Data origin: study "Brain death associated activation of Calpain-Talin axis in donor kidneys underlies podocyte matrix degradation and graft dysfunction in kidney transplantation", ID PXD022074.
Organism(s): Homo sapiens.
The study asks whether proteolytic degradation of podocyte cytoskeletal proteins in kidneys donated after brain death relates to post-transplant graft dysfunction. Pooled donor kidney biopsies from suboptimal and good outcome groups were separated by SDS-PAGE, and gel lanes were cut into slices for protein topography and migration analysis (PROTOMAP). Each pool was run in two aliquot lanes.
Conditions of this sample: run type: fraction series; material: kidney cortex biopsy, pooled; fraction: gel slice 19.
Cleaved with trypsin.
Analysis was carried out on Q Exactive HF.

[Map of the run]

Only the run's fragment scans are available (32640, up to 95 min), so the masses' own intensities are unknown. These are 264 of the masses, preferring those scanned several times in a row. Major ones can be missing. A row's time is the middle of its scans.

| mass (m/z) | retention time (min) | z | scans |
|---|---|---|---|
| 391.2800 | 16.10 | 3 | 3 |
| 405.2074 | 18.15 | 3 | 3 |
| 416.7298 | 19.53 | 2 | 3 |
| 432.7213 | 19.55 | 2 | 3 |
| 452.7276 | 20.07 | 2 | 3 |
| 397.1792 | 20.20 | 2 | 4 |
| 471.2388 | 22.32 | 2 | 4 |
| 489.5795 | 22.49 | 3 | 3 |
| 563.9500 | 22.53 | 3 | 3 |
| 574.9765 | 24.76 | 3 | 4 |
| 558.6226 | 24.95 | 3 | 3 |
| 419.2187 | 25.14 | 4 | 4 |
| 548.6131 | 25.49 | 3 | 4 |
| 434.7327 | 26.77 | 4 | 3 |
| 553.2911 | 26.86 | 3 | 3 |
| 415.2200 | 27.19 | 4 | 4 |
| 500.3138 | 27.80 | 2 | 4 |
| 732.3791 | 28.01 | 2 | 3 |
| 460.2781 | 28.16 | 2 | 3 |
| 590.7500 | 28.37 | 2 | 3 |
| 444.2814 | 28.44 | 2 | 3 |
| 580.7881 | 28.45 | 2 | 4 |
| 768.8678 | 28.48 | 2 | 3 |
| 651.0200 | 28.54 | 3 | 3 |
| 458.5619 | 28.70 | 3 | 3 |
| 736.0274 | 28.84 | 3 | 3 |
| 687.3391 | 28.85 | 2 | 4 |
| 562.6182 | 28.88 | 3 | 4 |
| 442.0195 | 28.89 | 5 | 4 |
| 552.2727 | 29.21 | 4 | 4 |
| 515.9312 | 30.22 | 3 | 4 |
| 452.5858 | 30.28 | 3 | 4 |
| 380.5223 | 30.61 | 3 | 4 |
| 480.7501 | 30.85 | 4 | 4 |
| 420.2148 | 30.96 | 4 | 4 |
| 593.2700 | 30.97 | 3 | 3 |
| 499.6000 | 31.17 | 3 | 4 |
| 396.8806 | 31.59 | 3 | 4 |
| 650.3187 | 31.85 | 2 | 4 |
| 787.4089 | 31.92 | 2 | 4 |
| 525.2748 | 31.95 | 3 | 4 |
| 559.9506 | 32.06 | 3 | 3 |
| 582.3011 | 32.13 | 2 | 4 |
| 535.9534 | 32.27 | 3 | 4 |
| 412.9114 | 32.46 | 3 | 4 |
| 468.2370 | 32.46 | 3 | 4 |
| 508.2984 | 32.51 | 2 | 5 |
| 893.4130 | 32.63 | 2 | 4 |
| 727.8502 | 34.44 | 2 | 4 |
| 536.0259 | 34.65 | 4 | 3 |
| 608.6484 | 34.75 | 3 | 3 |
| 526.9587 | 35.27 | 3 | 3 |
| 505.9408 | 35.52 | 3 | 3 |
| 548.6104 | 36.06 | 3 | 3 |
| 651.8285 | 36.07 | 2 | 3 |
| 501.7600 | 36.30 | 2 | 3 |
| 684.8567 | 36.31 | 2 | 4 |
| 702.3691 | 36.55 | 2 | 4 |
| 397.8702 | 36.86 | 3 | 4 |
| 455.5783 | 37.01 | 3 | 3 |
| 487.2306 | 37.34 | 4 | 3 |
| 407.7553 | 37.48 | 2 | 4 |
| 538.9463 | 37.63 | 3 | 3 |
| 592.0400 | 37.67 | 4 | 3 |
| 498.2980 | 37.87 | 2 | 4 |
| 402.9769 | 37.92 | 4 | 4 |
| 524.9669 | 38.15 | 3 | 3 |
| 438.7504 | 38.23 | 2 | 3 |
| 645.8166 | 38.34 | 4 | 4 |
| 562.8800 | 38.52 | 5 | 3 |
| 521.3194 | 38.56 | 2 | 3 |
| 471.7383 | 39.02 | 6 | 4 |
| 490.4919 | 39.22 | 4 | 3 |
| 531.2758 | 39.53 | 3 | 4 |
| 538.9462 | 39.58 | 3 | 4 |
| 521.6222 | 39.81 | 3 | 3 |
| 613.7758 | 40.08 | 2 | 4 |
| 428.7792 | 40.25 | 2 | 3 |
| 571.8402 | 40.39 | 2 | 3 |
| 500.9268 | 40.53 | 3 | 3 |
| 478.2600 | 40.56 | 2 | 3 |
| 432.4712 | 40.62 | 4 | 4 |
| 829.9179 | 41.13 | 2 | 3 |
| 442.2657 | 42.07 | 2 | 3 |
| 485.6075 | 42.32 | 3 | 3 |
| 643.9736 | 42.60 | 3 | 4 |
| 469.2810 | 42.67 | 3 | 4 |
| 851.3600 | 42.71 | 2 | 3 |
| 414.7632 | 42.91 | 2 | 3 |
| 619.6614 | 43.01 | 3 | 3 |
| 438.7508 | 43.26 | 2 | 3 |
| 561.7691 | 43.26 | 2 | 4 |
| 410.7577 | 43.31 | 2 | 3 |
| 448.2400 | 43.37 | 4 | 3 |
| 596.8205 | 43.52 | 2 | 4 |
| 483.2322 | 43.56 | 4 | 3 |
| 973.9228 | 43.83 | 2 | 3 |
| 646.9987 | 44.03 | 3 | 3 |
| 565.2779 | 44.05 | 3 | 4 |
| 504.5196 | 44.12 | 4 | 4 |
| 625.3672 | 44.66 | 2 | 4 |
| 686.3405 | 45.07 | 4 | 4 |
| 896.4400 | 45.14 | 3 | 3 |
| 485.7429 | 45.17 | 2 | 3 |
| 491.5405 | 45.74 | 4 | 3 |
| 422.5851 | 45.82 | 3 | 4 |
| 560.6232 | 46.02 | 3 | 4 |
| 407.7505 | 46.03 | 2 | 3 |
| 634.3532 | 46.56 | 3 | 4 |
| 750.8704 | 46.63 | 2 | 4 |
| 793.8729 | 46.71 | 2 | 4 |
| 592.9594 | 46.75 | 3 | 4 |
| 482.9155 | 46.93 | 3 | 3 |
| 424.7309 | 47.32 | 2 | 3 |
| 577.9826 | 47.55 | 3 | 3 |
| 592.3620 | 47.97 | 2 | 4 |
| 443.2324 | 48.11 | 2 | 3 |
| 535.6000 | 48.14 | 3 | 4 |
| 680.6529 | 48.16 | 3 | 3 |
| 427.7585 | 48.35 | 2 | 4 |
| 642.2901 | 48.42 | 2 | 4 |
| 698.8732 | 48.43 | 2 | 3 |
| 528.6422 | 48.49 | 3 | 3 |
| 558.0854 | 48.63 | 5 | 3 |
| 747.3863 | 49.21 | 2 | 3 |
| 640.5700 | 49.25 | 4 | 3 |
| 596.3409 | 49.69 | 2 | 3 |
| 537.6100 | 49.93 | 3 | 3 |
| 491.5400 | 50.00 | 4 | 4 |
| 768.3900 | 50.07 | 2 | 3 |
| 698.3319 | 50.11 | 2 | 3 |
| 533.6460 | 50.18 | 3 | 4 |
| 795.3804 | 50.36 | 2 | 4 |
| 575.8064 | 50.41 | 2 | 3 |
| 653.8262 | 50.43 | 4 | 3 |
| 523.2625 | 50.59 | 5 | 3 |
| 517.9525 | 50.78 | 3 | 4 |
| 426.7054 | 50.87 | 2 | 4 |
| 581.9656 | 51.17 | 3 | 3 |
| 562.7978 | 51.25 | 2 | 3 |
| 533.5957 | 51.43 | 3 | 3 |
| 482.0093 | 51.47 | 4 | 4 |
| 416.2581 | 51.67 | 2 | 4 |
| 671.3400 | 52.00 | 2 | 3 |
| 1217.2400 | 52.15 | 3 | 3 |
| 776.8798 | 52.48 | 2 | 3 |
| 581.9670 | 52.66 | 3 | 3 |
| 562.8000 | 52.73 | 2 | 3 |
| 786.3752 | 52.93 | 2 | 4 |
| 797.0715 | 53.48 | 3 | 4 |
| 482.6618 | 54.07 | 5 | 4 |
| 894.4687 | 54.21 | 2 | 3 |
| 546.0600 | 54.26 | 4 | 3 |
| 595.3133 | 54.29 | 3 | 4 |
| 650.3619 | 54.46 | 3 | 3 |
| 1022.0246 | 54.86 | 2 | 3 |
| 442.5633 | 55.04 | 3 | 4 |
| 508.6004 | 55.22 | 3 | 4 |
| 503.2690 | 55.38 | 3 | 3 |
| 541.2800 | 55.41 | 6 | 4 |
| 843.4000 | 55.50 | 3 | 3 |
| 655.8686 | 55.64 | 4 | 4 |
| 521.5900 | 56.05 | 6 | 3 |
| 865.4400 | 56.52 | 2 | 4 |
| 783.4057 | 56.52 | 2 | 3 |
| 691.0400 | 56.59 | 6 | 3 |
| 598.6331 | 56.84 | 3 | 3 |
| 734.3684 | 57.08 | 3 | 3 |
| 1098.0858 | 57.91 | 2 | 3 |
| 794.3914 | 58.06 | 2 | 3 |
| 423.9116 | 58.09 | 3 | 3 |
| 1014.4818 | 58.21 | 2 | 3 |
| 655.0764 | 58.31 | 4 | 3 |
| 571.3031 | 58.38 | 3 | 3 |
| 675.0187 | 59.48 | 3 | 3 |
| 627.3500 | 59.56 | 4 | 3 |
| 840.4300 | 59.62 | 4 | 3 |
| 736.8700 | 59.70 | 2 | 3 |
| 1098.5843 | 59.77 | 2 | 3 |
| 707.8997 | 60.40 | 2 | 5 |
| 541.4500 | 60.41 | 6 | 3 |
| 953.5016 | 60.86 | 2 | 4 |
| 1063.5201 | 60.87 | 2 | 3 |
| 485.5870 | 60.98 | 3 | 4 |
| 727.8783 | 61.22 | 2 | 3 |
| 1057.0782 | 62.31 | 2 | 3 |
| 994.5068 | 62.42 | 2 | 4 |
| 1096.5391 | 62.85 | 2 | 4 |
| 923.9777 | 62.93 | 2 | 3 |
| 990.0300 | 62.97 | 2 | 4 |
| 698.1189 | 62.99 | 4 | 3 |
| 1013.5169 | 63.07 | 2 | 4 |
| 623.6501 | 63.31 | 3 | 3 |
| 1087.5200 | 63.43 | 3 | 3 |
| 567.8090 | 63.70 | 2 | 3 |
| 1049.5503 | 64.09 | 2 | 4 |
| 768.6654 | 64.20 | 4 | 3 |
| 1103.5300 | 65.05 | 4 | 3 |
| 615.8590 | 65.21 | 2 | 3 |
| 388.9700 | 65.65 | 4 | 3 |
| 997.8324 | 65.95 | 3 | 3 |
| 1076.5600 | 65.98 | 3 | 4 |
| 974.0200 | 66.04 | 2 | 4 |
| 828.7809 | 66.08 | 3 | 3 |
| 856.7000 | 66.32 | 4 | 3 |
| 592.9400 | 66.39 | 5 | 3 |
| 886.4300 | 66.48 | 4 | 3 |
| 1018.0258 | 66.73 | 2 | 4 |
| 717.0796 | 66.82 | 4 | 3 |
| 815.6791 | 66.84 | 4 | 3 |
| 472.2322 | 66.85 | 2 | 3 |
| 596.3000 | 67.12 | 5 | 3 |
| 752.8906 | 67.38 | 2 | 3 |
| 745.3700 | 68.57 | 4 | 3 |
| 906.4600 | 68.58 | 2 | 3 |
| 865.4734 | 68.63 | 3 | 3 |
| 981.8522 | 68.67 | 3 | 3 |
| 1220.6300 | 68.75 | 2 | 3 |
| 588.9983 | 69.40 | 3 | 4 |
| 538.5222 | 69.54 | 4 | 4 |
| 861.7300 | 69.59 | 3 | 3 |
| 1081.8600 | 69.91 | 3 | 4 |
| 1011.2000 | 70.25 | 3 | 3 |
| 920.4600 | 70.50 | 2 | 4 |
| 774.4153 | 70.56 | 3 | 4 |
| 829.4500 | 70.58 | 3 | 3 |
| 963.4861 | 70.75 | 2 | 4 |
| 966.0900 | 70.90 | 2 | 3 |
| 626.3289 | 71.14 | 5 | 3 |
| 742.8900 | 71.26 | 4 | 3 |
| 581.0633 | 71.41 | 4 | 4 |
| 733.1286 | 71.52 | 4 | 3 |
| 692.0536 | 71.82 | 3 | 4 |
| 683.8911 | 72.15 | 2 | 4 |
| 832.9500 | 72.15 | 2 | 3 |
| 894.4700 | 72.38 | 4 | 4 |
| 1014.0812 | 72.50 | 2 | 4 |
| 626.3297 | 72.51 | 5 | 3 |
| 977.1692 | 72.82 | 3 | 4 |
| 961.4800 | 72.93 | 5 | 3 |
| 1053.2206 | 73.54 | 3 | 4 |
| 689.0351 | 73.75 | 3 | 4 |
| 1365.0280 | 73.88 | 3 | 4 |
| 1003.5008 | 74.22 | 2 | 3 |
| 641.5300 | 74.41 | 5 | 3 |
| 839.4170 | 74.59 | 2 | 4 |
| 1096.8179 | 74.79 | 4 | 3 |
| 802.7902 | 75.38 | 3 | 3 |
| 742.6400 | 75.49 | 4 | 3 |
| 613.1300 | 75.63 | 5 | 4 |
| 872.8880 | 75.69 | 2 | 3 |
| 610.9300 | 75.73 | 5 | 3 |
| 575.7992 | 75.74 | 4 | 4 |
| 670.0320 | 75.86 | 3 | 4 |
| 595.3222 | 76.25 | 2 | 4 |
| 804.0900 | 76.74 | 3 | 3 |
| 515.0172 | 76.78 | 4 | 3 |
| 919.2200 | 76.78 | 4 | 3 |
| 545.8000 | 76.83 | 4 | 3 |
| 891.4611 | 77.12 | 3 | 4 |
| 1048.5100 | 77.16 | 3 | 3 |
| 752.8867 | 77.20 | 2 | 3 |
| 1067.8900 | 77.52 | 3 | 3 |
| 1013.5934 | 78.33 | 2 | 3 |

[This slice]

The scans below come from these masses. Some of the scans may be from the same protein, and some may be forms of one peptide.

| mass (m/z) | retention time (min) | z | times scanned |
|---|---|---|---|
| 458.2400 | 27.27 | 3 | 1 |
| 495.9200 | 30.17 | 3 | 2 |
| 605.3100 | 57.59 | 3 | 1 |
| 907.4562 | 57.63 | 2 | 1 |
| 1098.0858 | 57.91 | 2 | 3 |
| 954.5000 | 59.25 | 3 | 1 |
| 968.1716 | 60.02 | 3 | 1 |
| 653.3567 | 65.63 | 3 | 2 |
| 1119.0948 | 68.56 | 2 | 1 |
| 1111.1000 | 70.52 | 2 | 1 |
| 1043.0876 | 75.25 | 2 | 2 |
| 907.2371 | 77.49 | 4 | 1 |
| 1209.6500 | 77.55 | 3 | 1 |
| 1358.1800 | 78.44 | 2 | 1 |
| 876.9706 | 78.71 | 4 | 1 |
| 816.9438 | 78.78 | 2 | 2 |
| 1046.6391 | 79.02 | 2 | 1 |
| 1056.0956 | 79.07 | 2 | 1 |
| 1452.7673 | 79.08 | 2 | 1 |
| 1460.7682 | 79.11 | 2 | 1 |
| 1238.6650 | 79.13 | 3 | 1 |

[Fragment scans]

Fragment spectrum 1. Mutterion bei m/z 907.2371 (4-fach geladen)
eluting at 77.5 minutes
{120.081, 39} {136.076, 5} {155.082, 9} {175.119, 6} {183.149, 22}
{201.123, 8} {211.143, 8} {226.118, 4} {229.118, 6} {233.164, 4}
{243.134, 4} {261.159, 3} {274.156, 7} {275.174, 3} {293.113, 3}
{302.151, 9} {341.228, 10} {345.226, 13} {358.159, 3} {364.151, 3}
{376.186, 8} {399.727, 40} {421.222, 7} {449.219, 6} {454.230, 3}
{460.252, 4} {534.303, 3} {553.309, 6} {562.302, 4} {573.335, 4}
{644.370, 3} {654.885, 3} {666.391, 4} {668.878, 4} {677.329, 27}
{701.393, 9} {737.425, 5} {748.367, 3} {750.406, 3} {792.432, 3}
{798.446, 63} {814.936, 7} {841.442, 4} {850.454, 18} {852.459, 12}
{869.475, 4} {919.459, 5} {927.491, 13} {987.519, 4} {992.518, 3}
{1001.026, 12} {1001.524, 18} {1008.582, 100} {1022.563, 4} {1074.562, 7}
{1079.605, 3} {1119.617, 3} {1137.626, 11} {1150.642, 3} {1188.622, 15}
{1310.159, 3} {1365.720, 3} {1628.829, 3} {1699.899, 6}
Interpretation: ALRPDLADKVASVYEAPGFFLDLEPIPGALDAVR
Match confidence: 99%
From: 5'(3')-deoxyribonucleotidase, cytosolic type (NT5C, Q8TCD5)
Fragment annotation: 120.081 [Imm-F], 136.076 [Imm-Y], 155.082 [internal PG], 175.119 [y1], 183.149 [internal PI-CO], 201.123 [internal DL-CO], 211.143 [internal PI], 226.118 [internal APG], 229.118 [internal DL], 233.164 [internal FL-CO], 243.134 [internal LE], 261.159 [internal FL], 293.113 [internal YE], 302.151 [internal PGF], 341.228 [b3], 345.226 [y3], 358.159 [internal DLE], 364.151 [internal YEA], 376.186 [internal FLD], 399.727 [y8++], 449.219 [internal PGFF], 454.230 [internal PGALD], 460.252 [y4], 553.309 [b5], 562.302 [internal PGFFL], 573.335 [y5], 644.370 [y6], 666.391 [b6], 668.878 [b13++], 677.329 [internal PGFFLD], 701.393 [y7], 737.425 [b7], 750.406 [b14++], 798.446 [y8], 814.936 [b15++], 841.442 [b16-H2O++], 850.454 [b16++], 852.459 [b8], 927.491 [b18++], 987.519 [y28+++], 992.518 [b19-NH3++], 1001.026 [b19++], 1001.524 [b19++ isotope], 1008.582 [y10], 1074.562 [b20++], 1119.617 [y11-H2O], 1137.626 [y11], 1150.642 [b11], 1188.622 [b22++], 1365.720 [y13], 1699.899 [b16]

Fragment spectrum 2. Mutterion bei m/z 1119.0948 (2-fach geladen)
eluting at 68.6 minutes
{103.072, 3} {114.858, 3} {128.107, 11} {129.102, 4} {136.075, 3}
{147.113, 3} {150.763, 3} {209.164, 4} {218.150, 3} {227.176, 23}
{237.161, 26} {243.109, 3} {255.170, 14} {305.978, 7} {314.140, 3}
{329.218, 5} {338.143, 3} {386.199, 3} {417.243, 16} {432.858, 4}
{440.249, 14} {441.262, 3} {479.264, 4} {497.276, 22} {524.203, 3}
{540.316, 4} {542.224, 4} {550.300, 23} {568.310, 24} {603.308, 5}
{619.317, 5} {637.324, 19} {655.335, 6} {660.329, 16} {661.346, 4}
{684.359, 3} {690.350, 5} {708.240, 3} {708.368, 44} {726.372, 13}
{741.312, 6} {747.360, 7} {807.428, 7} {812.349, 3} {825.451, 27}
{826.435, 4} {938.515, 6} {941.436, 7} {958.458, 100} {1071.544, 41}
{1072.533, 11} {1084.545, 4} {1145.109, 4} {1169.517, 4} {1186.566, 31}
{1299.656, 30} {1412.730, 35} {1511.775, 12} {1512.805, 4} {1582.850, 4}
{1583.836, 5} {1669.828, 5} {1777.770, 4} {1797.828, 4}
Interpretation: [+42.0106]-LVGQGASAVLLDLPNSGGEAQAK
Match confidence: 85%
From: 3-hydroxyacyl-CoA dehydrogenase type-2 (HSD17B10, Q99714)
Fragment annotation: 128.107 [a1], 129.102 [y1-H2O], 147.113 [y1], 218.150 [y2], 227.176 [a2], 237.161 [b2-H2O], 243.109 [internal GQG], 255.170 [b2], 417.243 [y4], 440.249 [b4], 479.264 [b5-H2O], 497.276 [b5], 540.316 [a6], 550.300 [b6-H2O], 568.310 [b6], 603.308 [y6], 637.324 [b7-H2O], 655.335 [b7], 660.329 [y7], 708.368 [b8-H2O], 726.372 [b8], 747.360 [y8], 807.428 [b9-H2O], 825.451 [b9], 826.435 [y17-H2O++], 938.515 [b10], 941.436 [y10-NH3], 958.458 [y10], 1071.544 [y11], 1186.566 [y12], 1299.656 [y13], 1412.730 [y14], 1582.850 [y16]

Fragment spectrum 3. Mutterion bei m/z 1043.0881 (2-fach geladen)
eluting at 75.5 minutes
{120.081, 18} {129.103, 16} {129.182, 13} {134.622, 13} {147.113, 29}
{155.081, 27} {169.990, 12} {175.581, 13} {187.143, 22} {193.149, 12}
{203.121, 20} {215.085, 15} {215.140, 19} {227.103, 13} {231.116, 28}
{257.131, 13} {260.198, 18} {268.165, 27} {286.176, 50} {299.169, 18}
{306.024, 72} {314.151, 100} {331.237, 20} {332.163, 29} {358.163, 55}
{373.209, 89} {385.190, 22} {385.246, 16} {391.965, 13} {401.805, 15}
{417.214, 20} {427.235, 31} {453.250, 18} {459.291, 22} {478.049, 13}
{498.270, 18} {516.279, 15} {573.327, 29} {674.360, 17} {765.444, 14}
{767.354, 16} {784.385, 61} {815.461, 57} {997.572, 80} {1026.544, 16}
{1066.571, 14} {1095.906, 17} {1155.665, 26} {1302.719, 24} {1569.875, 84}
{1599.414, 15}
Interpretation: VMTIAPGLFGTPLLTSLPEK
Match confidence: 90%
From: 3-hydroxyacyl-CoA dehydrogenase type-2 (HSD17B10, Q99714)
Fragment annotation: 120.081 [Imm-F], 129.103 [y1-H2O], 147.113 [y1], 203.121 [a2], 231.116 [b2], 268.165 [internal PGL], 286.176 [internal TIA], 314.151 [b3-H2O], 332.163 [b3], 373.209 [y3], 417.214 [internal MTIA], 427.235 [b4-H2O], 498.270 [b5-H2O], 516.279 [b5], 573.327 [y5], 674.360 [y6], 765.444 [b8-H2O], 1155.665 [y11], 1302.719 [y12], 1569.875 [y15]

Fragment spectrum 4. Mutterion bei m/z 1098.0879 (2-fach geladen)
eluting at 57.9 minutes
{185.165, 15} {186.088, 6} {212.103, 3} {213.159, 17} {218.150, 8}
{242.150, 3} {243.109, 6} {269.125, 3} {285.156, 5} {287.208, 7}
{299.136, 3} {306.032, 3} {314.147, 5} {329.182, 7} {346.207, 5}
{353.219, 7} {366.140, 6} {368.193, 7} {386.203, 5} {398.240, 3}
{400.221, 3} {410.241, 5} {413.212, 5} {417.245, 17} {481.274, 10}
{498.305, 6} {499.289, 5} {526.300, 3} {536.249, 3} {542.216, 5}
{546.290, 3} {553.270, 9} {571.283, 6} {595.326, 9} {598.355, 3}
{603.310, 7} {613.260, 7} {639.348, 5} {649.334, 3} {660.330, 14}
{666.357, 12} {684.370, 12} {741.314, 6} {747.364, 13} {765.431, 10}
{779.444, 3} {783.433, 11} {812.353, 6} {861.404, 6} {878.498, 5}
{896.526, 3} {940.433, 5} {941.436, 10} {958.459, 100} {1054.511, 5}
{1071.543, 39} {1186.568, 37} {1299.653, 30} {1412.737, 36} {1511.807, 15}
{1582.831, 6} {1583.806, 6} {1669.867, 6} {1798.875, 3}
Compared with scan 2, this peptide measures about 42.01 Da lighter. Shared peaks include that scan's y7, y8, y10, y11, y12, y13, y14 and y16. Shifted by that mass: scan 2's b2 to 213.159, b4 to 398.240, b6 to 526.300, b8 to 684.370, b9 to 783.433.
Interpretation: LVGQGASAVLLDLPNSGGEAQAK
Match confidence: 99%
From: 3-hydroxyacyl-CoA dehydrogenase type-2 (HSD17B10, Q99714)
Fragment annotation: 185.165 [a2], 186.088 [internal GQ], 212.103 [internal PN], 213.159 [b2], 218.150 [y2], 243.109 [internal GQG], 285.156 [internal VGQ], 299.136 [internal PNS], 314.147 [internal GQGA], 329.182 [y3-NH3], 346.207 [y3], 398.240 [b4], 400.221 [y4-NH3], 417.245 [y4], 498.305 [a6], 526.300 [b6], 542.216 [internal PNSGGE], 546.290 [y5], 595.326 [b7-H2O], 603.310 [y6], 660.330 [y7], 666.357 [b8-H2O], 684.370 [b8], 747.364 [y8], 765.431 [b9-H2O], 783.433 [b9], 861.404 [y9], 896.526 [b10], 941.436 [y10-NH3], 958.459 [y10], 1054.511 [y11-NH3], 1071.543 [y11], 1186.568 [y12], 1299.653 [y13], 1412.737 [y14], 1511.807 [y15], 1582.831 [y16], 1669.867 [y17]

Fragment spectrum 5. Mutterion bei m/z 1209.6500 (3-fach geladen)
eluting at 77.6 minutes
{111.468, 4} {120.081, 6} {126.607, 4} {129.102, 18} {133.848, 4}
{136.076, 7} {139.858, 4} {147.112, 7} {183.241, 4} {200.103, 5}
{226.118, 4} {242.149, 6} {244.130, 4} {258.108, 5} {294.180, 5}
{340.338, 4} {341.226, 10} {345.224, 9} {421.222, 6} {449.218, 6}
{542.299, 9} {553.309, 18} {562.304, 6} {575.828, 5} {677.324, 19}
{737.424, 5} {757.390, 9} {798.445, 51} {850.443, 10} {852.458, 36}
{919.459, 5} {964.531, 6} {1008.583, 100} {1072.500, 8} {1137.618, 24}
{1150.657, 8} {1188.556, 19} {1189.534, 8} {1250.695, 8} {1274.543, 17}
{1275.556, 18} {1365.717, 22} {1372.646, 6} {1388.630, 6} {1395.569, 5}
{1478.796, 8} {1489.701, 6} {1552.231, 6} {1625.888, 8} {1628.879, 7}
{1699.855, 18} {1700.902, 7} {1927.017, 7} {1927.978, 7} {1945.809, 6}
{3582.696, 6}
Interpretation: ALRPDLADKVASVYEAPGFFLDLEPIPGALDAVR at M+1
Match confidence: 90%
From: 5'(3')-deoxyribonucleotidase, cytosolic type (NT5C, Q8TCD5)
Fragment annotation: 120.081 [Imm-F], 136.076 [Imm-Y], 226.118 [internal APG], 242.149 [internal GAL], 244.130 [internal DK], 341.226 [b3], 345.224 [y3], 449.218 [internal PGFF], 553.309 [b5], 575.828 [b11++], 677.324 [internal PGFFLD], 737.424 [b7], 798.445 [y8], 850.443 [b16++], 852.458 [b8], 1008.583 [y10], 1137.618 [y11], 1150.657 [b11], 1250.695 [y12], 1365.717 [y13], 1478.796 [y14], 1625.888 [y15], 1628.879 [b15], 1699.855 [b16], 1927.017 [y18]

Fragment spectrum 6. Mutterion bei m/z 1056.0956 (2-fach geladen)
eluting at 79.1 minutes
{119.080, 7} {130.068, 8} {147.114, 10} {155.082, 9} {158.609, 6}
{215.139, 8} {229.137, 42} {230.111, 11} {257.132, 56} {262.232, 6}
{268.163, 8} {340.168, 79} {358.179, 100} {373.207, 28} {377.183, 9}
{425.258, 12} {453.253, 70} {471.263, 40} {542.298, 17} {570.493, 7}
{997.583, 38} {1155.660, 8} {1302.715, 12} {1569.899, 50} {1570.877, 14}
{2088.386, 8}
Interpretation: [+26.0157]-VMTIAPGLFGTPLLTSLPEK
Match confidence: 40%
From: 3-hydroxyacyl-CoA dehydrogenase type-2 (HSD17B10, Q99714), if the peptide is right
Fragment annotation: 147.114 [y1], 155.082 [internal PG], 215.139 [internal TI], 229.137 [a2], 257.132 [b2], 268.163 [internal PGL], 340.168 [b3-H2O], 358.179 [b3], 373.207 [y3], 453.253 [b4-H2O], 471.263 [b4], 542.298 [b5], 997.583 [y9], 1155.660 [y11], 1302.715 [y12], 1569.899 [y15]

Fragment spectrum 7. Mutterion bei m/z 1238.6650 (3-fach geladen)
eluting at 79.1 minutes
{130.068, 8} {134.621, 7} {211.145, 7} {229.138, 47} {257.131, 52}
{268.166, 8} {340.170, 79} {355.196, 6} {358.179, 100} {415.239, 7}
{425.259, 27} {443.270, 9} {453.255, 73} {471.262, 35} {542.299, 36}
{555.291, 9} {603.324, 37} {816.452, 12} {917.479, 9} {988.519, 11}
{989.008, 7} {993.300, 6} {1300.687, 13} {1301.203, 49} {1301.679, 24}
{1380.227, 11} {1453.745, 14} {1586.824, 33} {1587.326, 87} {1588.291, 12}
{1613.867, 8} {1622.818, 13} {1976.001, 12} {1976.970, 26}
Interpretation: [+26.0157]-VMTIAPGLFGTPLLTSLPEKVC[+57.0215]NFLASQVPFPSR
Match confidence: 40%
From: 3-hydroxyacyl-CoA dehydrogenase type-2 (HSD17B10, Q99714), if the peptide is right
Fragment annotation: 211.145 [internal PL], 229.138 [a2], 257.131 [b2], 268.166 [internal PGL], 340.170 [b3-H2O], 355.196 [internal PEK], 358.179 [b3], 443.270 [a4], 453.255 [b4-H2O], 471.262 [b4], 542.299 [b5], 603.324 [y5], 917.479 [y8], 988.519 [y9], 1300.687 [y23++], 1976.001 [y17]

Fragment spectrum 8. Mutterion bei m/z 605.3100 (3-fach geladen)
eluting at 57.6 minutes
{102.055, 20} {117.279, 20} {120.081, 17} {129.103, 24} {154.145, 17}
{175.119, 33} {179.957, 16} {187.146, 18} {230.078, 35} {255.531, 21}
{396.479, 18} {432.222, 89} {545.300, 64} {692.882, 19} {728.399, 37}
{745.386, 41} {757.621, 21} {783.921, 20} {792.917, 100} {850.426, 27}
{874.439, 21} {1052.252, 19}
Interpretation: NDEALRQLEAELGAER
Match confidence: 90%
From: Sepiapterin reductase (SPR, P35270)
Fragment annotation: 102.055 [Imm-E], 175.119 [y1], 230.078 [b2], 432.222 [y4], 545.300 [y5], 692.882 [y12++], 728.399 [y13++], 745.386 [y7], 783.921 [y14-H2O++], 792.917 [y14++], 850.426 [y15++], 874.439 [y8]

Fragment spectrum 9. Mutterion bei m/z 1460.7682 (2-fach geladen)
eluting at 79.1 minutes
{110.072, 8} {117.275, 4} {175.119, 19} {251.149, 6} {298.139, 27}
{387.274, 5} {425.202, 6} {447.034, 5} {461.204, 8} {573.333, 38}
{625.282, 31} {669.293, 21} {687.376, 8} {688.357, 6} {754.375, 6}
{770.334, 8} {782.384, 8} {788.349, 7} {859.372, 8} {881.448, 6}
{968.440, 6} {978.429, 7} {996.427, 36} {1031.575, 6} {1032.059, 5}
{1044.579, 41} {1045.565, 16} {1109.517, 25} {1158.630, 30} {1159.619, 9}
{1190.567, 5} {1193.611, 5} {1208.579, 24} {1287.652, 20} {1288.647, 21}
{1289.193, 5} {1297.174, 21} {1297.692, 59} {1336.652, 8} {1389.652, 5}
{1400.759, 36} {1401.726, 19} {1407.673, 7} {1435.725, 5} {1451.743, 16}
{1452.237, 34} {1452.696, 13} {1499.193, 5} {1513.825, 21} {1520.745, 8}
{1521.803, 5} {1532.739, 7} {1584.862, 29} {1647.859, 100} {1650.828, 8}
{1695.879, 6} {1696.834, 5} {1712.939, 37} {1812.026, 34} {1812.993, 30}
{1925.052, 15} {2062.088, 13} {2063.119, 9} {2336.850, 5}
Interpretation: [+42.0106]-LGDPAEYAHLVQAIIENPFLNGEVIR
Match confidence: 70%
From: 3-hydroxyacyl-CoA dehydrogenase type-2 (HSD17B10, Q99714), if the peptide is right
Fragment annotation: 110.072 [Imm-H], 175.119 [y1], 251.149 [internal HL], 298.139 [internal PAE], 387.274 [y3], 425.202 [b4], 461.204 [internal PAEY], 573.333 [y5], 625.282 [b6], 669.293 [internal PAEYAH], 687.376 [y6], 770.334 [b7-H2O], 788.349 [b7], 859.372 [b8], 968.440 [a9], 978.429 [b9-H2O], 996.427 [b9], 1031.575 [y18++], 1044.579 [y9], 1109.517 [b10], 1158.630 [y10], 1190.567 [b11-H2O], 1208.579 [b11], 1287.652 [y11], 1288.647 [y11 isotope], 1297.174 [y23++], 1336.652 [b12], 1389.652 [b13-H2O], 1400.759 [y12], 1407.673 [b13], 1451.743 [parent-H2O++], 1452.237 [parent-NH3++], 1513.825 [y13], 1520.745 [b14], 1584.862 [y14], 1695.879 [y15-NH3], 1712.939 [y15], 1812.026 [y16], 1925.052 [y17]

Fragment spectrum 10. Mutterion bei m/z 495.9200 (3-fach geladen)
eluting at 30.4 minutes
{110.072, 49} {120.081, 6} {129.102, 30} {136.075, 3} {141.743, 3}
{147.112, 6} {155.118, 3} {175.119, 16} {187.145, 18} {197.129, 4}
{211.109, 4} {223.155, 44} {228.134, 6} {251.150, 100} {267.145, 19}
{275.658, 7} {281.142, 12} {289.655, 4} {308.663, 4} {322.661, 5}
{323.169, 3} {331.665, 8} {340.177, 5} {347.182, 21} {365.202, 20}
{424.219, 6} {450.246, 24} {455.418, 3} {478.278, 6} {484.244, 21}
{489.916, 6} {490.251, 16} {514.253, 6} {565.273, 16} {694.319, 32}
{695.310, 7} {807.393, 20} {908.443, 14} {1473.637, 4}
Interpretation: [+26.0157]-KGQTHTLEDFQR
Match confidence: 80%
From: 3-hydroxyacyl-CoA dehydrogenase type-2 (HSD17B10, Q99714), if the peptide is right
Fragment annotation: 110.072 [Imm-H], 120.081 [Imm-F], 155.118 [b1], 175.119 [y1], 281.142 [b5-NH3++], 289.655 [b5++], 323.169 [b3-NH3], 331.665 [b6-NH3++], 340.177 [b6++], 424.219 [b4-NH3], 450.246 [y3], 489.916 [parent-H2O+++], 490.251 [parent-NH3+++], 514.253 [y8-H2O++], 565.273 [y4], 694.319 [y5], 807.393 [y6], 908.443 [y7]

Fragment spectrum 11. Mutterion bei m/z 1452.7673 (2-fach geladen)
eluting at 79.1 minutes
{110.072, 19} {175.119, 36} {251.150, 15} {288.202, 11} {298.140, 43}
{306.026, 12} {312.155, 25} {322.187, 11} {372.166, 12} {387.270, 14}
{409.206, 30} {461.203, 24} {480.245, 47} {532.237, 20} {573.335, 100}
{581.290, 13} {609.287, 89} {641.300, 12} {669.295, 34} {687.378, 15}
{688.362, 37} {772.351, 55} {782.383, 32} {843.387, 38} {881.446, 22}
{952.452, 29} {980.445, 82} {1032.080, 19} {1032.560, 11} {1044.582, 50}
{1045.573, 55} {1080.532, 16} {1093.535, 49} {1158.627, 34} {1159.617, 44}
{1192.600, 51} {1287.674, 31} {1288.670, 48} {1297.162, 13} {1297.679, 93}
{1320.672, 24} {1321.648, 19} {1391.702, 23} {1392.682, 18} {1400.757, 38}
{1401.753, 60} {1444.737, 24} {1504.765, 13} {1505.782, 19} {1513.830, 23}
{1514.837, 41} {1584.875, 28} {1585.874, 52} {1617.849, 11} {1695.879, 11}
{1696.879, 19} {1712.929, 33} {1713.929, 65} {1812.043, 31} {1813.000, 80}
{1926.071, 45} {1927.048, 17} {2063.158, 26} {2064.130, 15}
Interpretation: [+26.0157]-LGDPAEYAHLVQAIIENPFLNGEVIR
Match confidence: 90%
From: 3-hydroxyacyl-CoA dehydrogenase type-2 (HSD17B10, Q99714)
Fragment annotation: 110.072 [Imm-H], 175.119 [y1], 251.150 [internal HL], 288.202 [y2], 298.140 [internal PAE], 312.155 [b3], 322.187 [internal AHL], 372.166 [internal YAH], 387.270 [y3], 409.206 [b4], 461.203 [internal PAEY], 480.245 [b5], 532.237 [internal PAEYA], 573.335 [y5], 581.290 [a6], 609.287 [b6], 669.295 [internal PAEYAH], 687.378 [y6], 772.351 [b7], 843.387 [b8], 952.452 [a9], 980.445 [b9], 1044.582 [y9], 1093.535 [b10], 1158.627 [y10], 1192.600 [b11], 1287.674 [y11], 1288.670 [y23-NH3++], 1391.702 [b13], 1400.757 [y12], 1401.753 [y12 isotope], 1504.765 [b14], 1513.830 [y13], 1514.837 [y13 isotope], 1584.875 [y14], 1585.874 [y14 isotope], 1617.849 [b15], 1712.929 [y15], 1713.929 [y15 isotope]

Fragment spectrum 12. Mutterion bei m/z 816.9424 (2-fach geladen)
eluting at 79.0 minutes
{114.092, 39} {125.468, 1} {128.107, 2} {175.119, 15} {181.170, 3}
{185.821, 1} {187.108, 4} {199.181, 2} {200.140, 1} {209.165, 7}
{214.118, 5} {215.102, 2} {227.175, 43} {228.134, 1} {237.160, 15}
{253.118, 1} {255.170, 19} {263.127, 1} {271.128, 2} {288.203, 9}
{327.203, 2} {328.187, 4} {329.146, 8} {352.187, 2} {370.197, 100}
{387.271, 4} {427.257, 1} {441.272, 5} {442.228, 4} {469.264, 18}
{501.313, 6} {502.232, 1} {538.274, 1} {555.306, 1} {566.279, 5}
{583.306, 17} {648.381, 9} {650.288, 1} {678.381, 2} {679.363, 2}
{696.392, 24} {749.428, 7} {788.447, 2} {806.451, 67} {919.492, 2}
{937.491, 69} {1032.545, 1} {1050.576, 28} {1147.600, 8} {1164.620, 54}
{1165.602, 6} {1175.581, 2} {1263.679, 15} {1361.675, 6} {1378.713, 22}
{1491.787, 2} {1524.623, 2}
Interpretation: [+42.0106]-VLDVNLMGTFNVIR
Match confidence: 75%
From: 3-hydroxyacyl-CoA dehydrogenase type-2 (HSD17B10, Q99714), if the peptide is right
Fragment annotation: 114.092 [a1], 175.119 [y1], 187.108 [internal DV-CO], 200.140 [internal NL-CO], 214.118 [internal VN], 215.102 [internal DV], 227.175 [a2], 228.134 [internal NL], 237.160 [b2-H2O], 255.170 [b2], 288.203 [y2], 327.203 [internal VNL], 328.187 [internal LDV], 329.146 [internal DVN], 352.187 [b3-H2O], 370.197 [b3], 387.271 [y3], 441.272 [a4], 442.228 [internal LDVN], 469.264 [b4], 501.313 [y4], 566.279 [b5-NH3], 583.306 [b5], 648.381 [y5], 678.381 [b6-H2O], 679.363 [b6-NH3], 696.392 [b6], 749.428 [y6], 788.447 [y7-H2O], 806.451 [y7], 937.491 [y8], 1050.576 [y9], 1147.600 [y10-NH3], 1164.620 [y10], 1263.679 [y11], 1361.675 [y12-NH3], 1378.713 [y12], 1491.787 [y13]

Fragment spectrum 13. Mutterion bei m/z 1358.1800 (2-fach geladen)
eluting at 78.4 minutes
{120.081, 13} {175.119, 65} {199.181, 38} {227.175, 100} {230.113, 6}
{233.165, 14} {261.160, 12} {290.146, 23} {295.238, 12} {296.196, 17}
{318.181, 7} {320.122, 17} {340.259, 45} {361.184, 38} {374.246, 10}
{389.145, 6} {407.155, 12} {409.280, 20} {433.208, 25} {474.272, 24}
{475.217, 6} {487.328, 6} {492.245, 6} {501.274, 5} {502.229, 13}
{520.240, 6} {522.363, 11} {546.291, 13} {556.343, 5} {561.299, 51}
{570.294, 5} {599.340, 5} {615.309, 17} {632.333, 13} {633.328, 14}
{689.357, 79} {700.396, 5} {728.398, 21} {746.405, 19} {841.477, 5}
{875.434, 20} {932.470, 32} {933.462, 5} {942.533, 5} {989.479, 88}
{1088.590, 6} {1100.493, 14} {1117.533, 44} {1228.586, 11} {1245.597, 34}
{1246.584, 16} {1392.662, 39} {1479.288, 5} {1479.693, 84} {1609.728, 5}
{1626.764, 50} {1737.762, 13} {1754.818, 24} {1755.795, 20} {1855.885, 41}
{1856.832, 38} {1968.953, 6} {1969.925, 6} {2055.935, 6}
Interpretation: LLLFGDSITQFSFQQGGWGASLADR at M+1
Match confidence: 90%
From: Isoamyl acetate-hydrolyzing esterase 1 homolog (IAH1, Q2TAA2)
Fragment annotation: 120.081 [Imm-F], 175.119 [y1], 199.181 [a2], 227.175 [b2], 230.113 [internal TQ], 233.165 [internal LF-CO], 261.160 [internal LF], 290.146 [y2], 318.181 [internal LFG], 320.122 [internal FGD], 340.259 [b3], 361.184 [y3], 374.246 [internal LLF], 407.155 [internal FGDS], 433.208 [internal LFGD], 487.328 [b4], 561.299 [y5], 615.309 [y6-NH3], 632.333 [y6], 689.357 [y7], 728.398 [b7-H2O], 746.405 [b7], 841.477 [b8-H2O], 875.434 [y8], 942.533 [b9-H2O], 989.479 [y10], 1088.590 [b10], 1117.533 [y11], 1245.597 [y12], 1392.662 [y13], 1479.693 [y14], 1609.728 [y15-NH3], 1626.764 [y15], 1754.818 [y16], 1855.885 [y17], 1968.953 [y18]

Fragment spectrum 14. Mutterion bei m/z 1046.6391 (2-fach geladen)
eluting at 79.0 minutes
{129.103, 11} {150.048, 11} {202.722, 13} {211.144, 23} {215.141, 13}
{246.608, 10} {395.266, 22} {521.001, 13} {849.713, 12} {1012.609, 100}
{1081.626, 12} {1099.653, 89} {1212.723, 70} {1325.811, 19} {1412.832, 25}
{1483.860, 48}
Interpretation: TLAPLLASLLSPGSVLVLSAR[+14.0157]
Match confidence: 35%
From: Sepiapterin reductase (SPR, P35270), if the peptide is right
Fragment annotation: 211.144 [internal PL], 215.141 [b2], 395.266 [internal LAPL], 1012.609 [y10], 1081.626 [y11-H2O], 1099.653 [y11], 1212.723 [y12], 1325.811 [y13], 1412.832 [y14], 1483.860 [y15]

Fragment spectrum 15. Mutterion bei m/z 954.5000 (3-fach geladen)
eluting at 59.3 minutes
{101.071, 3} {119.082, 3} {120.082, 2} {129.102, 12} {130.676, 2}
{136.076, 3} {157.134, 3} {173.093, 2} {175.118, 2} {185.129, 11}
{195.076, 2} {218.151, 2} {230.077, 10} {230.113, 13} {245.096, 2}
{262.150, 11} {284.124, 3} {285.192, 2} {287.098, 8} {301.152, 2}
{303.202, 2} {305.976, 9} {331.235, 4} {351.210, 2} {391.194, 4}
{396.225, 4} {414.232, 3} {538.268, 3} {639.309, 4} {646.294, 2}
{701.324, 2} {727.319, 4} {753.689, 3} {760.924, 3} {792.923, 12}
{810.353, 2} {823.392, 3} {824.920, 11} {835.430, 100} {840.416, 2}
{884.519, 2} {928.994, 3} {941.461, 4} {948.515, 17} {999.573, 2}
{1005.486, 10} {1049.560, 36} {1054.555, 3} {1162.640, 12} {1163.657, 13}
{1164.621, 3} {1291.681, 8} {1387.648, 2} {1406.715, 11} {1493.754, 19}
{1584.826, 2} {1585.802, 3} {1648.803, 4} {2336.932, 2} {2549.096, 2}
Interpretation: KLGN[+0.9840]NC[+57.0215]VFAPADVTSEKDVQTALALAK
Match confidence: 50%
Runners-up: KLGNN[+0.9840]C[+57.0215]VFAPADVTSEKDVQTALALAK (prob. 5%)
These differ only in where the modification sits.
From: 3-hydroxyacyl-CoA dehydrogenase type-2 (HSD17B10, Q99714), if the peptide is right
Fragment annotation (top candidate): 101.071 [Imm-Q], 120.082 [Imm-F], 129.102 [y1-H2O], 218.151 [y2], 285.192 [y6-NH3++], 331.235 [y3], 396.225 [b4-H2O], 414.232 [b4], 928.994 [y18++], 1005.486 [b9], 1387.648 [b13]

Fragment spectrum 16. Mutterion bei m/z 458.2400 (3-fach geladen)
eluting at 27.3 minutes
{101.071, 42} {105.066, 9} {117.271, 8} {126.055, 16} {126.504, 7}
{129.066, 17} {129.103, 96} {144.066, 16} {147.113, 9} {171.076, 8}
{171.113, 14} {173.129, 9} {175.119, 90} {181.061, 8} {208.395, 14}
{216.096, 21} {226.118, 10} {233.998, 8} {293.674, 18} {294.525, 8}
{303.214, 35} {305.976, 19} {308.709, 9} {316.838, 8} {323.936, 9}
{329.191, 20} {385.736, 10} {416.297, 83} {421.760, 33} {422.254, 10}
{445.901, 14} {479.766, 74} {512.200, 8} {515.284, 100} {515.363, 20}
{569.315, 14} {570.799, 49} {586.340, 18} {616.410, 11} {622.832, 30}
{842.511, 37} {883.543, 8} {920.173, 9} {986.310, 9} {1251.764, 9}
Interpretation: GASQAGMLAPGTRR
Match confidence: 99%
From: Calponin-3 (CNN3, Q15417)
Fragment annotation: 101.071 [a2], 129.066 [b2], 175.119 [y1], 216.096 [b3], 226.118 [internal APG], 293.674 [y5++], 329.191 [y6++], 385.736 [y7++], 479.766 [y9++], 515.284 [y10++], 569.315 [y5-NH3], 570.799 [y11-NH3++], 586.340 [y5], 622.832 [y12++]

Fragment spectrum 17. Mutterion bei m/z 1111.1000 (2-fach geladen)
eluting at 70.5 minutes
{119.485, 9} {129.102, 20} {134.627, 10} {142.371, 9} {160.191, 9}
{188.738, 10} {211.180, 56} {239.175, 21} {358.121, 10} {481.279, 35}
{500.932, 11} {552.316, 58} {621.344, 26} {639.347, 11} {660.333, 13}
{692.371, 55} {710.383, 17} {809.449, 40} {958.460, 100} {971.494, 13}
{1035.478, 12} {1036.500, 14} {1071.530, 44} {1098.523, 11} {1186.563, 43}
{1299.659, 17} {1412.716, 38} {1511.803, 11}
Relative to scan 4, the neutral mass is about 26.02 Da heavier. The peaks in common include scan 4's y7, y10, y11, y12, y13, y14 and y15. Moved by the same mass: scan 4's b6 to 552.316, b8 to 710.383, b9 to 809.449.
Interpretation: [+26.0157]-LVGQGASAVLLDLPNSGGEAQAK
Match confidence: 90%
From: 3-hydroxyacyl-CoA dehydrogenase type-2 (HSD17B10, Q99714)
Fragment annotation: 129.102 [y1-H2O], 211.180 [a2], 239.175 [b2], 481.279 [b5], 552.316 [b6], 621.344 [b7-H2O], 639.347 [b7], 660.333 [y7], 692.371 [b8-H2O], 710.383 [b8], 809.449 [b9], 958.460 [y10], 1071.530 [y11], 1186.563 [y12], 1299.659 [y13], 1412.716 [y14], 1511.803 [y15]

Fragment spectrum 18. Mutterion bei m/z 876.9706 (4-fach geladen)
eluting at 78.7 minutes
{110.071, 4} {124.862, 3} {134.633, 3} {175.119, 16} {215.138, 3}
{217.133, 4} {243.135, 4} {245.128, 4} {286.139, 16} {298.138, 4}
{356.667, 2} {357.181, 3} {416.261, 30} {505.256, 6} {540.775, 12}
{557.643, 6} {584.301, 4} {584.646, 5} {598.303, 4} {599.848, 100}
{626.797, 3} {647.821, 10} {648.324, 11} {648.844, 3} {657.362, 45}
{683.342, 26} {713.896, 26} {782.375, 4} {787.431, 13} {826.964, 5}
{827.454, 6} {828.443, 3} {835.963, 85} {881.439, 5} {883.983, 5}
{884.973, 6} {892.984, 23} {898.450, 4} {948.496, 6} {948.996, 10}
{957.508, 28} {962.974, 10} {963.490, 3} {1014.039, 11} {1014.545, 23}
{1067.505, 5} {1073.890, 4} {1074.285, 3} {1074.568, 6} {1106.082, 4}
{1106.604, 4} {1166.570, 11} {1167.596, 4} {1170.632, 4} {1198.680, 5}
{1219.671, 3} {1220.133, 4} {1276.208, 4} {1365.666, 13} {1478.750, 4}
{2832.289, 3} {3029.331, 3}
Interpretation: LGDPAEYAHLVQAIIENPFLN[+0.9840]GEVIRLDGAIR
Match confidence: 99%
From: 3-hydroxyacyl-CoA dehydrogenase type-2 (HSD17B10, Q99714)
Fragment annotation: 110.071 [Imm-H], 175.119 [y1], 215.138 [internal IE-CO], 217.133 [internal PF-CO], 243.135 [internal IE], 245.128 [internal PF], 286.139 [b3], 298.138 [internal PAE], 416.261 [y4], 557.643 [y15+++], 599.848 [y11++], 647.821 [b12++], 648.324 [b12++ isotope], 648.844 [y12-NH3++], 657.362 [y12++], 683.342 [b13++], 713.896 [y13++], 787.431 [y14++], 826.964 [y15-H2O++], 827.454 [y15-NH3++], 835.963 [y15++], 883.983 [y16-H2O++], 892.984 [y16++], 948.496 [y17-H2O++], 948.996 [y17-NH3++], 957.508 [y17++], 1014.039 [y18++], 1014.545 [y18++ isotope], 1067.505 [b10], 1073.890 [y29+++], 1166.570 [b11], 1198.680 [y11], 1219.671 [y22++], 1276.208 [y23++], 1365.666 [b13], 1478.750 [b14]

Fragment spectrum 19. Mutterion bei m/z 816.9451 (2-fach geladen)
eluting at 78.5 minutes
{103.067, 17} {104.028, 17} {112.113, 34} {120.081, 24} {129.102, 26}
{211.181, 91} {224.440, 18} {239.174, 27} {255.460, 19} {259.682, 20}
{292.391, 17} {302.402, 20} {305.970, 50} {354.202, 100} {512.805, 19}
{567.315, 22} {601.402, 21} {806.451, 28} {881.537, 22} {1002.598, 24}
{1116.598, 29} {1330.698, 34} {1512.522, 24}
Interpretation: [+26.0157]-VLDVNLM[+15.9949]GTFNVIR
Match confidence: 40%
From: 3-hydroxyacyl-CoA dehydrogenase type-2 (HSD17B10, Q99714), if the peptide is right
Fragment annotation: 120.081 [Imm-F], 211.181 [a2], 239.174 [b2], 354.202 [b3], 567.315 [b5], 806.451 [y7]

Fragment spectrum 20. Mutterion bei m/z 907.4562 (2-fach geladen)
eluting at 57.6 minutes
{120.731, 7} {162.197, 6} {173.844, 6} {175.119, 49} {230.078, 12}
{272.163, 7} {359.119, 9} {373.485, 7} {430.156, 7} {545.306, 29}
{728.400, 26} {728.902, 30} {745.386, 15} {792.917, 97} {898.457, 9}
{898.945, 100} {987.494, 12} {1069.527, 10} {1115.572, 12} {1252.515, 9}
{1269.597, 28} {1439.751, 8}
The same neutral mass as scan 8, at another charge and at about the same time. Recurring here: scan 8's b2, y1, y5, y7, y13++ and y14++.
Interpretation: NDEALRQLEAELGAER
Match confidence: 99%
From: Sepiapterin reductase (SPR, P35270)
Fragment annotation: 175.119 [y1], 230.078 [b2], 359.119 [b3], 430.156 [b4], 545.306 [y5], 728.400 [y13++], 728.902 [y13++ isotope], 745.386 [y7], 792.917 [y14++], 898.457 [parent-H2O++], 898.945 [parent-NH3++], 1069.527 [b9], 1115.572 [y10], 1269.597 [b11]

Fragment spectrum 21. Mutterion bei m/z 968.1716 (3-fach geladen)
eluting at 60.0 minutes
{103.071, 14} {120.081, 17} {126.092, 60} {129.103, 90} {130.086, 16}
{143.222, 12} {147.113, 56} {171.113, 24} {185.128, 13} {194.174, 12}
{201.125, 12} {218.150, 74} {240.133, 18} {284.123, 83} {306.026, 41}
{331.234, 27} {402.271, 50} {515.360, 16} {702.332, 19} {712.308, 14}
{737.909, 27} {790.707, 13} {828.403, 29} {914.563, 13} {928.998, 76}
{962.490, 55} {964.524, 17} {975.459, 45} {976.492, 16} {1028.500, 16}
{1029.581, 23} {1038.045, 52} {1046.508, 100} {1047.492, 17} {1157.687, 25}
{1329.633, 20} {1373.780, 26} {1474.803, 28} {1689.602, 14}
Interpretation: [+42.0106]-KLGNNC[+57.0215]VFAPADVTSEKDVQTALALAK
Match confidence: 90%
From: 3-hydroxyacyl-CoA dehydrogenase type-2 (HSD17B10, Q99714)
Fragment annotation: 120.081 [Imm-F], 129.103 [y1-H2O], 130.086 [y1-NH3], 147.113 [y1], 171.113 [b1], 185.128 [internal AL], 201.125 [y2-NH3], 218.150 [y2], 240.133 [internal APA], 284.123 [internal PAD], 331.234 [y3], 402.271 [y4], 515.360 [y5], 712.308 [b6-NH3], 737.909 [y14++], 828.403 [b7], 914.563 [y9], 928.998 [y18++], 962.490 [parent-NH3+++], 964.524 [y19++], 975.459 [b8], 1028.500 [b9-H2O], 1029.581 [y10], 1038.045 [y20++], 1046.508 [b9], 1157.687 [y11], 1329.633 [b12], 1373.780 [y13], 1474.803 [y14]

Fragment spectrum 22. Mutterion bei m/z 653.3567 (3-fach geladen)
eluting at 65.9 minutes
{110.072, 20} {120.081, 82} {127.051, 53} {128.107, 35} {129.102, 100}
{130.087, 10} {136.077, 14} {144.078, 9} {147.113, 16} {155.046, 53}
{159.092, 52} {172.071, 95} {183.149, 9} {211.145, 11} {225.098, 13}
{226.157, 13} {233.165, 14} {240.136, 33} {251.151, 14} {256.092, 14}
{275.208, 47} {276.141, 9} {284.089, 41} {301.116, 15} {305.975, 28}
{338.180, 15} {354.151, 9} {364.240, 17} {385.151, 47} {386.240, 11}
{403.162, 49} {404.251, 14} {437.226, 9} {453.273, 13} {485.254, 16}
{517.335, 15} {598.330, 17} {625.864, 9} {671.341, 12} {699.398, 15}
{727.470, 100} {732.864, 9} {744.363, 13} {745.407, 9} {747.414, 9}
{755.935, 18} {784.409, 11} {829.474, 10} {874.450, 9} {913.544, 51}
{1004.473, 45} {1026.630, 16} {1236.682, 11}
Interpretation: GNEFLFSHLWPLIEKK
Match confidence: 99%
From: Isoamyl acetate-hydrolyzing esterase 1 homolog (IAH1, Q2TAA2)
Fragment annotation: 110.072 [Imm-H], 120.081 [Imm-F], 129.102 [y1-H2O], 130.087 [y1-NH3], 144.078 [a2], 147.113 [y1], 155.046 [b2-NH3], 159.092 [Imm-W], 172.071 [b2], 183.149 [internal PL-CO], 211.145 [internal PL], 225.098 [internal SH], 251.151 [internal HL], 275.208 [y2], 284.089 [b3-NH3], 301.116 [b3], 338.180 [internal SHL], 364.240 [y6++], 386.240 [y3-H2O], 404.251 [y3], 437.226 [internal HLW], 453.273 [internal PLIE], 517.335 [y4], 625.864 [y10++], 699.398 [y11++], 727.470 [y6], 755.935 [y12++], 829.474 [y13++], 913.544 [y7], 1026.630 [y8]

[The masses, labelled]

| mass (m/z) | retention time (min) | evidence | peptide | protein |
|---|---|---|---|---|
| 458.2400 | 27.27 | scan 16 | GASQAGMLAPGTRR | CNN3 |
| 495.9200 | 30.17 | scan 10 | [+26.0157]-KGQTHTLEDFQR (uncertain) | HSD17B10, if the peptide is right |
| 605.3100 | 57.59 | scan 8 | NDEALRQLEAELGAER | SPR |
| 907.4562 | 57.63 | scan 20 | NDEALRQLEAELGAER | SPR |
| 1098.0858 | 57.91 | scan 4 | LVGQGASAVLLDLPNSGGEAQAK | HSD17B10 |
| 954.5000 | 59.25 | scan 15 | KLGN[+0.9840]NC[+57.0215]VFAPADVTSEKDVQTALALAK (only a guess) | HSD17B10, if the peptide is right |
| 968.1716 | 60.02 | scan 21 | [+42.0106]-KLGNNC[+57.0215]VFAPADVTSEKDVQTALALAK | HSD17B10 |
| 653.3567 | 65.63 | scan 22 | GNEFLFSHLWPLIEKK | IAH1 |
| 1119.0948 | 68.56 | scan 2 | [+42.0106]-LVGQGASAVLLDLPNSGGEAQAK | HSD17B10 |
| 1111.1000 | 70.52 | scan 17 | [+26.0157]-LVGQGASAVLLDLPNSGGEAQAK | HSD17B10 |
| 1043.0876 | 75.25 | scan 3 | VMTIAPGLFGTPLLTSLPEK | HSD17B10 |
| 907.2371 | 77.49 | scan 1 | ALRPDLADKVASVYEAPGFFLDLEPIPGALDAVR | NT5C |
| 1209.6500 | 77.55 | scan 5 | ALRPDLADKVASVYEAPGFFLDLEPIPGALDAVR at M+1 | NT5C |
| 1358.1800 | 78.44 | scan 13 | LLLFGDSITQFSFQQGGWGASLADR at M+1 | IAH1 |
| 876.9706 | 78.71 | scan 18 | LGDPAEYAHLVQAIIENPFLN[+0.9840]GEVIRLDGAIR | HSD17B10 |
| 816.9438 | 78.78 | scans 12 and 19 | [+42.0106]-VLDVNLMGTFNVIR (uncertain) | HSD17B10, if the peptide is right |
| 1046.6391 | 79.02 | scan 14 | TLAPLLASLLSPGSVLVLSAR[+14.0157] (only a guess) | SPR, if the peptide is right |
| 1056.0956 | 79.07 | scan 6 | [+26.0157]-VMTIAPGLFGTPLLTSLPEK (only a guess) | HSD17B10, if the peptide is right |
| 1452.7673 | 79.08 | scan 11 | [+26.0157]-LGDPAEYAHLVQAIIENPFLNGEVIR | HSD17B10 |
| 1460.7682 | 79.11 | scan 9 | [+42.0106]-LGDPAEYAHLVQAIIENPFLNGEVIR (uncertain) | HSD17B10, if the peptide is right |
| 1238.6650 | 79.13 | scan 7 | [+26.0157]-VMTIAPGLFGTPLLTSLPEKVC[+57.0215]NFLASQVPFPSR (only a guess) | HSD17B10, if the peptide is right |

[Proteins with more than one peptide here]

- Scans 2, 3, 4, 11, 17, 18 and 21: 5 peptides of 3-hydroxyacyl-CoA dehydrogenase type-2 (HSD17B10, Q99714). These scans cover residues 30-79, 193-212 and 227-258 of its 261 residues. Scans 6, 7, 9, 10, 12, 15 and 19 may belong here too.
- Scans 13 and 22: 2 peptides of Isoamyl acetate-hydrolyzing esterase 1 homolog (IAH1, Q2TAA2). These scans cover residues 18-42 and 204-219 of its 248 residues.